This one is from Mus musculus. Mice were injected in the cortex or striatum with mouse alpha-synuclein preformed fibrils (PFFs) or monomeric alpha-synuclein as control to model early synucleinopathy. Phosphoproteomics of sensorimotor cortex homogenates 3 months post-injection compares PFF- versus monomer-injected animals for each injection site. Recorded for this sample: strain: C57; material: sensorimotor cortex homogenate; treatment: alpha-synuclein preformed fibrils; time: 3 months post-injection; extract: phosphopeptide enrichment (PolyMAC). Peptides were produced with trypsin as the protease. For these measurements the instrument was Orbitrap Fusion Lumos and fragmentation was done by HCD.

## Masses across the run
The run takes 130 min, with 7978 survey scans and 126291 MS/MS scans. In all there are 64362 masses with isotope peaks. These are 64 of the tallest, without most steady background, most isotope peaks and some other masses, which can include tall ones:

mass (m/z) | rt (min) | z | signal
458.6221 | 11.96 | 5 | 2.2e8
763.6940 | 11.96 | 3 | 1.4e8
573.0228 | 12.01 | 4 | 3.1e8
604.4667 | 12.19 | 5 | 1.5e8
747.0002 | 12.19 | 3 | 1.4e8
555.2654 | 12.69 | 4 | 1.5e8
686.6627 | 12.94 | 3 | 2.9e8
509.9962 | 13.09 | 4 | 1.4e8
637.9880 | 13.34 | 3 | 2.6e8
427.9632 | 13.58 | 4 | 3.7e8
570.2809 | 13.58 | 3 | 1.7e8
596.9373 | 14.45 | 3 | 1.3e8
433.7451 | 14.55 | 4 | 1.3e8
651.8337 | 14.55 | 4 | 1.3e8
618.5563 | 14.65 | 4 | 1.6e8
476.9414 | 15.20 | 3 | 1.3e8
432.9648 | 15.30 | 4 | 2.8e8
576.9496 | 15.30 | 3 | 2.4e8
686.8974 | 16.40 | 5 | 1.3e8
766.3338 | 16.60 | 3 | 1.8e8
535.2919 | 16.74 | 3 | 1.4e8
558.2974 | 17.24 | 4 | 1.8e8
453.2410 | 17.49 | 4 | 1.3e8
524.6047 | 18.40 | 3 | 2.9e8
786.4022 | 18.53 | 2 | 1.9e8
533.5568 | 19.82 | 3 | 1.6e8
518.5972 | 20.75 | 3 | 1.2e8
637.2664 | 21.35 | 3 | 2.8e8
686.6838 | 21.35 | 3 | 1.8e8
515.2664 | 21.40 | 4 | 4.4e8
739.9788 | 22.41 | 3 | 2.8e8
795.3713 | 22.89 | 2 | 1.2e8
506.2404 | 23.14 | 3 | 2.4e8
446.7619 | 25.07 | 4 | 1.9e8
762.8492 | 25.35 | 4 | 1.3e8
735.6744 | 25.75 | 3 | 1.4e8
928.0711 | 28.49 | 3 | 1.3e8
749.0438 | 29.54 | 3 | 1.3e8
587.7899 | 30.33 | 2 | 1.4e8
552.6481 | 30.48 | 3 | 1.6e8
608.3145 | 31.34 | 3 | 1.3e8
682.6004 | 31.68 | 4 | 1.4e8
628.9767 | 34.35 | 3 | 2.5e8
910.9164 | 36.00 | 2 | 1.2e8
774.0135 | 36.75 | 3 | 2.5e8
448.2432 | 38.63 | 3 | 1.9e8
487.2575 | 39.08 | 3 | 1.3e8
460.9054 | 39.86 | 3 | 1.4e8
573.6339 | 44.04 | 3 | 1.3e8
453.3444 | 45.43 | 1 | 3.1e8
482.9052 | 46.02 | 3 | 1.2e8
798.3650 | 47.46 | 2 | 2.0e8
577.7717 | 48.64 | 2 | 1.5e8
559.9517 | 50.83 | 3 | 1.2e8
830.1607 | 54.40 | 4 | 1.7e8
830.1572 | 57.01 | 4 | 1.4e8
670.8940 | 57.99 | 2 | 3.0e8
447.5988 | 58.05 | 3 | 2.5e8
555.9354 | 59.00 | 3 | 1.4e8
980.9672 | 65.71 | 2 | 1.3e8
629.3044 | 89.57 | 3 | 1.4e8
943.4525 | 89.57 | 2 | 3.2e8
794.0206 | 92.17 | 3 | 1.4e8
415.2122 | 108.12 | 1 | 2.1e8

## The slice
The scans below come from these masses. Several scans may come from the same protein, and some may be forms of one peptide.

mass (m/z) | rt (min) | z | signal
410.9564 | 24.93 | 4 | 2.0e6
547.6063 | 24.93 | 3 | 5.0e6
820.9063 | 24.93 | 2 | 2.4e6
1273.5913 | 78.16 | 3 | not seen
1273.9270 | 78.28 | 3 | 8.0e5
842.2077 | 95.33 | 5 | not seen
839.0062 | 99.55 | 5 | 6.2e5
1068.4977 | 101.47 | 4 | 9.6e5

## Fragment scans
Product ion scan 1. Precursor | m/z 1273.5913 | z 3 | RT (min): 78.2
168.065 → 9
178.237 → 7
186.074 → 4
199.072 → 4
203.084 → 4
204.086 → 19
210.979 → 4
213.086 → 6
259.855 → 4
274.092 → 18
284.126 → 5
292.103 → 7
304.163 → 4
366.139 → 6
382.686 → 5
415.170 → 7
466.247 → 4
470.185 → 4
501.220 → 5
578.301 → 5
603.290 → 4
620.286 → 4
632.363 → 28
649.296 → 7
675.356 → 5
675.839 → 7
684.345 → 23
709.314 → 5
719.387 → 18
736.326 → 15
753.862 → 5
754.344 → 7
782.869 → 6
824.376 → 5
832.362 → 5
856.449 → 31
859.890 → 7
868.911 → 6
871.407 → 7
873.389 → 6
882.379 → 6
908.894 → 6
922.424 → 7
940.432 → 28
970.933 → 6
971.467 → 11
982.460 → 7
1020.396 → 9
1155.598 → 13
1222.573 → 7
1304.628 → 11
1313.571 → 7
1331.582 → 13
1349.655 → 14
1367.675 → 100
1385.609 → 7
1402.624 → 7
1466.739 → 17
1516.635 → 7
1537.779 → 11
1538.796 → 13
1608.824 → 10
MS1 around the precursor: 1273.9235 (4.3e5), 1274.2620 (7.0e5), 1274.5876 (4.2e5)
Sequences that fit:
1. ELC(cam)SGPARS(ph)PPVAMETASTGMAAVPDALDHSPSSTLK	0.85
Peaks accounted for: int(AM) at 203.08 | int(PD) at 213.09 | int(PDA) at 284.13 | y11^2 at 578.30 | y6 at 632.36 | int(PDALDH) at 649.30 | y13-NH3^2 at 675.84 | y13^2 at 684.35 | y7 at 719.39 | b15-H3PO4^2 at 782.87 | y8 at 856.45 | b17-H3PO4^2 at 868.91 | b8 at 871.41 | b16-H2O^2 at 873.39 | b16^2 at 882.38 | b17-H2O^2 at 908.89 | b9-H3PO4 at 940.43 | y9 at 971.47 | b9-H2O at 1020.40 | y11 at 1155.60 | b13-H3PO4 at 1304.63 | b12-H2O at 1313.57 | b12 at 1331.58 | y13-H2O at 1349.66 | y13 at 1367.68 | b13-NH3 at 1385.61 | b13 at 1402.62 | y14 at 1466.74 | b14-NH3 at 1516.64 | y15 at 1537.78 | y16 at 1608.82

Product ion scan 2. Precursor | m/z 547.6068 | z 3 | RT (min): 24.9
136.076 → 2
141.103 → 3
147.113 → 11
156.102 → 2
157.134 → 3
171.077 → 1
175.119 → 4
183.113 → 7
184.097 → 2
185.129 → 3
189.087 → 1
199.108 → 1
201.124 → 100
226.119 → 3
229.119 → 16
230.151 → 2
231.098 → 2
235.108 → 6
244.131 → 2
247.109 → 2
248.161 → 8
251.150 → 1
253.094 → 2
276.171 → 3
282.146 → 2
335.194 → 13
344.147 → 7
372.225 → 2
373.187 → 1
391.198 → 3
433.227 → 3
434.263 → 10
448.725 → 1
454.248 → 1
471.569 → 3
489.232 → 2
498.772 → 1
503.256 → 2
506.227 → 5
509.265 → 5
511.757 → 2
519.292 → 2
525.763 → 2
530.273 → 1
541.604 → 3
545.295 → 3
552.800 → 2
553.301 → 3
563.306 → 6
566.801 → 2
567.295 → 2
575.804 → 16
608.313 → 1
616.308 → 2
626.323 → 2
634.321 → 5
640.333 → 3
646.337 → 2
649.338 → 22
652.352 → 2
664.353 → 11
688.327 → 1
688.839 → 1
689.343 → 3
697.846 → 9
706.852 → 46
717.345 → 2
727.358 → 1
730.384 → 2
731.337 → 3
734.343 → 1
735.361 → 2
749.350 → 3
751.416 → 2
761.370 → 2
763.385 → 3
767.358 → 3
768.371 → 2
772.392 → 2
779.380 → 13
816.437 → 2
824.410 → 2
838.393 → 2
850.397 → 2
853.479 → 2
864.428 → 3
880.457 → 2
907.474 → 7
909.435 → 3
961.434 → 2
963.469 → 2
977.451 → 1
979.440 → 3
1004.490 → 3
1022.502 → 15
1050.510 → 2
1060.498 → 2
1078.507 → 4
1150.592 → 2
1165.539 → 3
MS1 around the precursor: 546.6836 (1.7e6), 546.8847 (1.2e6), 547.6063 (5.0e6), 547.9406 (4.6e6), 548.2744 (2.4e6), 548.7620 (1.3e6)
Sequences that fit:
1. DLDFKDKDTEVSTK	0.99
Peaks accounted for: y1 at 147.11 | int(ST-H2O) at 171.08 | int(ST) at 189.09 | a2 at 201.12 | b2 at 229.12 | y2-H2O at 230.15 | int(TE) at 231.10 | int(KD) at 244.13 | y2 at 248.16 | int(FK) at 276.17 | y3 at 335.19 | b3 at 344.15 | int(KDK) at 372.23 | int(DFK) at 391.20 | y11^3 at 433.23 | y4 at 434.26 | y12^3 at 471.57 | b8^2 at 489.23 | int(DFKD) at 506.23 | y13^3 at 509.27 | y9^2 at 511.76 | int(FKDK) at 519.29 | precursor-H2O^3 at 541.60 | y5-H2O at 545.30 | y5 at 563.31 | y10-H2O^2 at 566.80 | y10-NH3^2 at 567.30 | y10^2 at 575.80 | y11-H2O^2 at 640.33 | y6-H2O at 646.34 | y11^2 at 649.34 | y6 at 664.35 | b12-H2O^2 at 688.33 | y12-H2O^2 at 697.85 | y12^2 at 706.85 | b6 at 734.34 | y7-H2O at 761.37 | y13^2 at 763.39 | y7 at 779.38 | y8 at 907.47 | b8 at 977.45 | y9-H2O at 1004.49 | y9 at 1022.50 | a9 at 1050.51 | b9-H2O at 1060.50 | b9 at 1078.51 | y10 at 1150.59

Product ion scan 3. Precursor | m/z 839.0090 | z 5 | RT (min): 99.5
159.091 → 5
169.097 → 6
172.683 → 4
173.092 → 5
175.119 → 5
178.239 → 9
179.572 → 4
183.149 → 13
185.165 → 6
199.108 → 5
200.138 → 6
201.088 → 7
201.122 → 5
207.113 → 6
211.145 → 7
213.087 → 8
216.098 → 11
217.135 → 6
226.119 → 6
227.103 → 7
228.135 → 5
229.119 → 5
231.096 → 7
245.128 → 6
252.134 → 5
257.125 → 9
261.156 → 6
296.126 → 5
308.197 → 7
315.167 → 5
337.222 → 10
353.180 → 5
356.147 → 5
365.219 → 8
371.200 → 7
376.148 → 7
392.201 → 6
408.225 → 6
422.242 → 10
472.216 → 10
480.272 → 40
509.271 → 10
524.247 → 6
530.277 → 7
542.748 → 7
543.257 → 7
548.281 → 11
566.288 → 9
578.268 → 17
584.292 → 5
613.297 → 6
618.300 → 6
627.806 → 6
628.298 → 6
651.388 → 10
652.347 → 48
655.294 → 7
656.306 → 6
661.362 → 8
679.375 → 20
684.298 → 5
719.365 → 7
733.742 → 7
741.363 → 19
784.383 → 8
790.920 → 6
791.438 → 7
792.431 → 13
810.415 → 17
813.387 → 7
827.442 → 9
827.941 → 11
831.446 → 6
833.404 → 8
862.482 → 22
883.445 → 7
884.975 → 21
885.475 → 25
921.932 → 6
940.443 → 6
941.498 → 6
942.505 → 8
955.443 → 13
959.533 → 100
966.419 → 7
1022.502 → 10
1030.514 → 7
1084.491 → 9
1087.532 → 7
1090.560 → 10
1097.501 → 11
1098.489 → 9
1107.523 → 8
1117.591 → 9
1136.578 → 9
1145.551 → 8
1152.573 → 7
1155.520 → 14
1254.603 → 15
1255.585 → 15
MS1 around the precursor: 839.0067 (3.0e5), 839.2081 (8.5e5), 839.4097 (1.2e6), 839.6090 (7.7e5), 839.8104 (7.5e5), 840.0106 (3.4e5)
Sequences that fit:
1. SQQQKPEEEAVSSSQS(ph)PTATEIPGPLGSGLMPPLPFFNK	0.40
2. SQQQKPEEEAVSS(ph)SQSPTATEIPGPLGSGLMPPLPFFNK	0.15
3. SQQQKPEEEAVSSS(ph)QSPTATEIPGPLGSGLMPPLPFFNK	0.15
4. SQQQKPEEEAVS(ph)SSQSPTATEIPGPLGSGLMPPLPFFNK	0.05
Peaks accounted for (first sequence): b2 at 216.10 | int(PGP) at 252.13 | y2 at 261.16 | int(PPL) at 308.20 | int(LGSG) at 315.17 | int(PEE) at 356.15 | int(IPGP) at 365.22 | y3 at 408.23 | int(PGPLG) at 422.24 | b4 at 472.22 | y8^2 at 480.27 | int(PGPLGS) at 509.27 | b9^2 at 542.75 | b10^2 at 578.27 | b11^2 at 627.81 | y5 at 652.35 | int(PEEEAV) at 655.29 | y16-H2O^2 at 827.44 | y16-NH3^2 at 827.94 | y7 at 862.48 | y17^2 at 884.98 | y17^2 13C at 885.48 | y8-NH3 at 942.51 | b8 at 955.44 | y8 at 959.53 | b9 at 1084.49 | b10 at 1155.52 | b11 at 1254.60

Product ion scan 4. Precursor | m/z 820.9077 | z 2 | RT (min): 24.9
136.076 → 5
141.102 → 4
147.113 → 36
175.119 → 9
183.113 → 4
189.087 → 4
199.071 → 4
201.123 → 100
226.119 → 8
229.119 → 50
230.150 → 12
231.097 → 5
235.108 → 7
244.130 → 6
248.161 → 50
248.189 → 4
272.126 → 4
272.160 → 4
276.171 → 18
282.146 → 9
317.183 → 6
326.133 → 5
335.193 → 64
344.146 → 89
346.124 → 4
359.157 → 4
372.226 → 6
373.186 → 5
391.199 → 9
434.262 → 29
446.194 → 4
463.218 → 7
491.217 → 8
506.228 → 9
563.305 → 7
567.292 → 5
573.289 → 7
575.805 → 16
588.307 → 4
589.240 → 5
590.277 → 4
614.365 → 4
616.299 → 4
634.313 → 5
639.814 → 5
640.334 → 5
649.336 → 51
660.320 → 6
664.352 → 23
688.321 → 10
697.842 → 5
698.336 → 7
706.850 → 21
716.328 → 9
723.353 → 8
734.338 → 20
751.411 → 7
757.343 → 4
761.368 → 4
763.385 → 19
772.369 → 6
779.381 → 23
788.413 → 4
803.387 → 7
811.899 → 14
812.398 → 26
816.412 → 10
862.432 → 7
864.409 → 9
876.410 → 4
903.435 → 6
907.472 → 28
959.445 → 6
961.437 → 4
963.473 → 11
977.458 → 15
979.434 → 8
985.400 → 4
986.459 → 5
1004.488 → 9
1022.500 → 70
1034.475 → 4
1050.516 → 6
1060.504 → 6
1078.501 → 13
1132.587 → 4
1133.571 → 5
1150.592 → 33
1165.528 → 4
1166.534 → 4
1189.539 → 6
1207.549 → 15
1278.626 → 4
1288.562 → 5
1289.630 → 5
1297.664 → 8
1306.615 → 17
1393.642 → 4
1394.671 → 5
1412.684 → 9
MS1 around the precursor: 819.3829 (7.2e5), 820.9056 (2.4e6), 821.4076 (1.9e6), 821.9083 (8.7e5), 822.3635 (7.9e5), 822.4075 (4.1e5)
The same neutral mass as scan 2, in a different charge state and at about the same time. The peaks in common include scan 2's y7, y8, y9, y10, y10^2, y11^2, y12^2 and y13^2.
Sequences that fit:
1. DLDFKDKDTEVSTK	0.99
Peaks accounted for: y1 at 147.11 | int(ST) at 189.09 | a2 at 201.12 | b2 at 229.12 | y2-H2O at 230.15 | int(TE) at 231.10 | int(KD) at 244.13 | y2 at 248.16 | int(FK) at 276.17 | y3-H2O at 317.18 | b3-H2O at 326.13 | y3 at 335.19 | b3 at 344.15 | int(DTE) at 346.12 | int(DKD) at 359.16 | int(KDK) at 372.23 | int(DFK) at 391.20 | y4 at 434.26 | a4 at 463.22 | b4 at 491.22 | int(DFKD) at 506.23 | y5 at 563.31 | y10-NH3^2 at 567.29 | y10^2 at 575.81 | y11-H2O^2 at 640.33 | y11^2 at 649.34 | y6 at 664.35 | b12-H2O^2 at 688.32 | y12-H2O^2 at 697.84 | y12-NH3^2 at 698.34 | y12^2 at 706.85 | b6-H2O at 716.33 | b6 at 734.34 | y7-H2O at 761.37 | y13^2 at 763.39 | y7 at 779.38 | precursor-H2O^2 at 811.90 | precursor-NH3^2 at 812.40 | b7 at 862.43 | y8 at 907.47 | b8-H2O at 959.45 | b8 at 977.46 | y9-H2O at 1004.49 | y9 at 1022.50 | a9 at 1050.52 | b9-H2O at 1060.50 | b9 at 1078.50 | y10-H2O at 1132.59 | y10-NH3 at 1133.57 | y10 at 1150.59 | b10-H2O at 1189.54 | b10 at 1207.55 | a11 at 1278.63 | y11 at 1297.66 | b11 at 1306.62 | b12 at 1393.64 | y12-H2O at 1394.67 | y12 at 1412.68

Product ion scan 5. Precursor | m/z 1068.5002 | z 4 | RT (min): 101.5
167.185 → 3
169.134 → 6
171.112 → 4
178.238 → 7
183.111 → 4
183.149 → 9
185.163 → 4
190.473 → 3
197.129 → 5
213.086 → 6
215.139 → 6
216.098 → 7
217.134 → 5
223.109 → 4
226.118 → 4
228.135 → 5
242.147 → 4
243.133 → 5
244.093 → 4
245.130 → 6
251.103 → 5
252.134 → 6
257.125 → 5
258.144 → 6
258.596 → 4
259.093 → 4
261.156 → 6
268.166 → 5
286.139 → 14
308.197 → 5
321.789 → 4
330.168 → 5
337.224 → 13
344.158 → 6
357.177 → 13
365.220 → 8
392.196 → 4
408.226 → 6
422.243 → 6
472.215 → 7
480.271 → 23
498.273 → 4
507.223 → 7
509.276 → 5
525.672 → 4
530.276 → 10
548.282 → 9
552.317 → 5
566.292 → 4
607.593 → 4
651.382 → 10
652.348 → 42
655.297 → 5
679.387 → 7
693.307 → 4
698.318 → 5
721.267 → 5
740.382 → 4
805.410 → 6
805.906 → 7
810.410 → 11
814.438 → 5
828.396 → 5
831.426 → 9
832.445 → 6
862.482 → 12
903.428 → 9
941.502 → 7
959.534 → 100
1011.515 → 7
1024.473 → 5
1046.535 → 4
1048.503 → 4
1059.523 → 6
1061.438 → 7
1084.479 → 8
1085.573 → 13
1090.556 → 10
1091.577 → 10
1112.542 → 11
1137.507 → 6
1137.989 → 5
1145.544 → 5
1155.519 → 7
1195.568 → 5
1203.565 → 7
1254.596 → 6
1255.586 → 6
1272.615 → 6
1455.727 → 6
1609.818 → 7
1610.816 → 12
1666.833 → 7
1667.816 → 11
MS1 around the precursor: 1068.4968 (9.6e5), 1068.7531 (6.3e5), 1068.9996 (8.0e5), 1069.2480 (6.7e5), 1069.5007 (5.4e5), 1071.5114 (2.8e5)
Sequences that fit:
1. SQQQKPEEEAVS(ph)SSQS(ph)PTATEIPGPLGSGLMPPLPFFNK	0.15
2. SQQQKPEEEAVSS(ph)SQS(ph)PTATEIPGPLGSGLMPPLPFFNK	0.15
3. SQQQKPEEEAVSSS(ph)QS(ph)PTATEIPGPLGSGLMPPLPFFNK	0.15
4. SQQQKPEEEAVSSSQS(ph)PTATEIPGPLGS(ph)GLMPPLPFFNK	0.10
Peaks accounted for (first sequence): b2 at 216.10 | int(PGP) at 252.13 | int(LGS) at 258.14 | y2 at 261.16 | int(IPG) at 268.17 | int(PPL) at 308.20 | b3 at 344.16 | int(IPGP) at 365.22 | int(PFF) at 392.20 | y3 at 408.23 | int(PGPLG) at 422.24 | b4 at 472.22 | y8^2 at 480.27 | int(PPLPF) at 552.32 | y5 at 652.35 | int(PEEEAV) at 655.30 | y7 at 862.48 | y8 at 959.53 | b9 at 1084.48 | b10-H2O at 1137.51 | b10 at 1155.52 | b11 at 1254.60

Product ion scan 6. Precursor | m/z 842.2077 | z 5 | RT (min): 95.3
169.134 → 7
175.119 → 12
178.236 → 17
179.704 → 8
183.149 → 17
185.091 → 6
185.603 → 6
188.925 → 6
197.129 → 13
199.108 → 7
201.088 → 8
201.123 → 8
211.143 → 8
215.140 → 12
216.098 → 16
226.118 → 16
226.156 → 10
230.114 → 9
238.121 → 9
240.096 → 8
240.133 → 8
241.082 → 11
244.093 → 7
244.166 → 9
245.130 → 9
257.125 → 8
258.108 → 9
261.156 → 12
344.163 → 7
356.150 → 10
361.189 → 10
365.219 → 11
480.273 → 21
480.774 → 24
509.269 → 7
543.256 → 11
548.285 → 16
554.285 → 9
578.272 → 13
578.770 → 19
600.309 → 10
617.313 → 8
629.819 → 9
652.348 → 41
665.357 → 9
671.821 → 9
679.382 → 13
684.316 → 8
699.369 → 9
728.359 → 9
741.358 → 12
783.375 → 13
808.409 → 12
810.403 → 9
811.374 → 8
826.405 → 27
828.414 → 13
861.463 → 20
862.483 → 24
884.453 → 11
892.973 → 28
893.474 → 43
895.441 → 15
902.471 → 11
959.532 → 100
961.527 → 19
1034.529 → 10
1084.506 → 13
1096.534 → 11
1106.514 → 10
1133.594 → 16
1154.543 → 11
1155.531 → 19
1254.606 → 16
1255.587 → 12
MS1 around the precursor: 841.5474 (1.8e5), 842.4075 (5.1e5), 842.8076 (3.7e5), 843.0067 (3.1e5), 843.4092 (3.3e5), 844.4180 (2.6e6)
Sequences that fit:
1. SQQQKPEEEAVSSSQS(ph)PTATEIPGPLGSGLM(ox)PPLPFFNK	0.50
2. SQQQKPEEEAVSSS(ph)QSPTATEIPGPLGSGLM(ox)PPLPFFNK	0.15
3. SQQQKPEEEAVSS(ph)SQSPTATEIPGPLGSGLM(ox)PPLPFFNK	0.15
4. SQQQKPEEEAVS(ph)SSQSPTATEIPGPLGSGLM(ox)PPLPFFNK	0.05
Peaks accounted for (first sequence): b2 at 216.10 | y2 at 261.16 | b3 at 344.16 | int(IPGP) at 365.22 | y8^2 at 480.27 | y8^2 13C at 480.77 | int(PGPLGS) at 509.27 | b10^2 at 578.27 | b5 at 600.31 | y5 at 652.35 | b7-H2O at 808.41 | b7 at 826.41 | y7 at 862.48 | y17-NH3^2 at 884.45 | y17^2 at 892.97 | y17^2 13C at 893.47 | y8 at 959.53 | b9 at 1084.51 | b21-H3PO4^2 at 1106.51 | b10 at 1155.53 | b11 at 1254.61

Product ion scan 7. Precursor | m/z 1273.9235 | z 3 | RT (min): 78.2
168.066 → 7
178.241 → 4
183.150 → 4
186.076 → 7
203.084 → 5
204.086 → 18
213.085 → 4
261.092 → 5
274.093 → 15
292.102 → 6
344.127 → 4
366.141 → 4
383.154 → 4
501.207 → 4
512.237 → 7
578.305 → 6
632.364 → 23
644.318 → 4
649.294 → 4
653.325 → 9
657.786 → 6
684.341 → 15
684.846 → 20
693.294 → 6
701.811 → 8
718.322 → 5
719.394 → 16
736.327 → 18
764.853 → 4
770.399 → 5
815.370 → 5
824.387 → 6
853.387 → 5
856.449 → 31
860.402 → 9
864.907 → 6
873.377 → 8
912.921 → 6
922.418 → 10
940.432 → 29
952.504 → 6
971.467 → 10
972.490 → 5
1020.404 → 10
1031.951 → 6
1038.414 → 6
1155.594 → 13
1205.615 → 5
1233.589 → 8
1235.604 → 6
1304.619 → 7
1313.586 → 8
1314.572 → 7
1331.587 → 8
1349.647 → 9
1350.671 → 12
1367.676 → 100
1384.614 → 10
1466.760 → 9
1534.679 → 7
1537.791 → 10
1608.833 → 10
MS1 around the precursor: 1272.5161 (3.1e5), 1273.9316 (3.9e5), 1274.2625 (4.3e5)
Sequences that fit:
1. ELC(cam)SGPARS(ph)PPVAMETASTGMAAVPDALDHSPSSTLK picked at isotope +1	0.60
2. ELC(cam)S(ph)GPARSPPVAMETASTGMAAVPDALDHSPSSTLK picked at isotope +1	0.25
Peaks accounted for (first sequence): int(AM) at 203.08 | int(ME) at 261.09 | int(PDALD) at 512.24 | y11^2 at 578.31 | y6 at 632.36 | int(PDALDH) at 649.29 | b12-NH3^2 at 657.79 | y13^2 at 684.34 | y13^2 13C at 684.85 | b13-NH3^2 at 693.29 | b13^2 at 701.81 | y7 at 719.39 | b8-H2O at 853.39 | y8 at 856.45 | b16-H2O^2 at 873.38 | b9-H3PO4 at 940.43 | y9 at 971.47 | b9-H2O at 1020.40 | b20-NH3^2 at 1031.95 | b9 at 1038.41 | y11 at 1155.59 | b12-H3PO4 at 1233.59 | y25-H2O^2 at 1235.60 | b13-H3PO4 at 1304.62 | b12-H2O at 1313.59 | b12-NH3 at 1314.57 | b12 at 1331.59 | y13-H2O at 1349.65 | y13-NH3 at 1350.67 | y13 at 1367.68 | b13-H2O at 1384.61 | y14 at 1466.76 | y15 at 1537.79 | y16 at 1608.83

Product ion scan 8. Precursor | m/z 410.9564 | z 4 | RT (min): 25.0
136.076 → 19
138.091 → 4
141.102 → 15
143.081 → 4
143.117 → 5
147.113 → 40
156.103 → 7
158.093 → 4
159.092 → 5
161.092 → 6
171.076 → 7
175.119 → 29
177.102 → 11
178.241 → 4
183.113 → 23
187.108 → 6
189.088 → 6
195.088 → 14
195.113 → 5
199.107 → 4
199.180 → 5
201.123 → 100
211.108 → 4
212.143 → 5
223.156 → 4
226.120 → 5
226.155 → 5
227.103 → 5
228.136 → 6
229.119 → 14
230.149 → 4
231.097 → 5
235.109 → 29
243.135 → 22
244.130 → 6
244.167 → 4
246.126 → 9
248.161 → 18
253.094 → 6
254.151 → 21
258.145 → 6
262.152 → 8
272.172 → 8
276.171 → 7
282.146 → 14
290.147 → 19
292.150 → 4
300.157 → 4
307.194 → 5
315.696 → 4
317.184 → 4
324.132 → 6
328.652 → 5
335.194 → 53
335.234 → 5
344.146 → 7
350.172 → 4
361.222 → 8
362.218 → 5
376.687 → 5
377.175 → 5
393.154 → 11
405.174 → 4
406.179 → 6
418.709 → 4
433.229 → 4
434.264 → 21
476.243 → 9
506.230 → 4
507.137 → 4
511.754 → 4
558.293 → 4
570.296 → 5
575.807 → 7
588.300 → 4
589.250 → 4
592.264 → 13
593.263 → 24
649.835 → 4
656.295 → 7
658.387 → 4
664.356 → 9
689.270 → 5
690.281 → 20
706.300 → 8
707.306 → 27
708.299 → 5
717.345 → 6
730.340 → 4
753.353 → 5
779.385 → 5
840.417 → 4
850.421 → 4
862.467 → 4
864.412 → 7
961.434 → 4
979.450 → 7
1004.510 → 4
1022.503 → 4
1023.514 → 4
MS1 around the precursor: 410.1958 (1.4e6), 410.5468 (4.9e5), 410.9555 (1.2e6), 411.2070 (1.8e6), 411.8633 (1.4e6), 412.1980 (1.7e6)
Same neutral mass as scan 2, at another charge and at about the same time. Recurring here: scan 2's y3, y4, y6, y7, y9, y9^2, y10^2 and y11^3.
Sequences that fit:
1. DLDFKDKDTEVSTK	0.99
Peaks accounted for: y1 at 147.11 | y3-H2O^2 at 159.09 | a2 at 201.12 | b2-H2O at 211.11 | b2 at 229.12 | y2-H2O at 230.15 | y2 at 248.16 | y3-H2O at 317.18 | y3 at 335.19 | b3 at 344.15 | y11^3 at 433.23 | y4 at 434.26 | int(DFKD) at 506.23 | y9^2 at 511.75 | y10^2 at 575.81 | y6 at 664.36 | y7 at 779.39 | y9 at 1022.50 | y9 13C at 1023.51

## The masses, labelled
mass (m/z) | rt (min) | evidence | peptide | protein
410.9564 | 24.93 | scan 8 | DLDFKDKDTEVSTK | Rtn1
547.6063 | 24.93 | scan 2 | DLDFKDKDTEVSTK | Rtn1
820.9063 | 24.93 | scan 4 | DLDFKDKDTEVSTK | Rtn1
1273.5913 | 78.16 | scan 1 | ELC(cam)SGPARS(ph)PPVAMETASTGMAAVPDALDHSPSSTLK | Rtn1
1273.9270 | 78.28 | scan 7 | ELC(cam)SGPARS(ph)PPVAMETASTGMAAVPDALDHSPSSTLK picked at isotope +1 (site uncertain) | Rtn1
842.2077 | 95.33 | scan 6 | SQQQKPEEEAVSSSQS(ph)PTATEIPGPLGSGLM(ox)PPLPFFNK (only a guess) | Rtn1, if the peptide is right
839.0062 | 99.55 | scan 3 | SQQQKPEEEAVSSSQS(ph)PTATEIPGPLGSGLMPPLPFFNK (only a guess) | Rtn1, if the peptide is right
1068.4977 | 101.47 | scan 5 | SQQQKPEEEAVS(ph)SSQS(ph)PTATEIPGPLGSGLMPPLPFFNK (only a guess) | Rtn1, if the peptide is right

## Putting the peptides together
- Scans 1, 2, 4, 7 and 8: 2 peptides of Reticulon-1 (Rtn1, Q8K0T0). These scans cover residues 62-98 and 219-232 of its 780 residues. Scans 3, 5 and 6 may belong here too.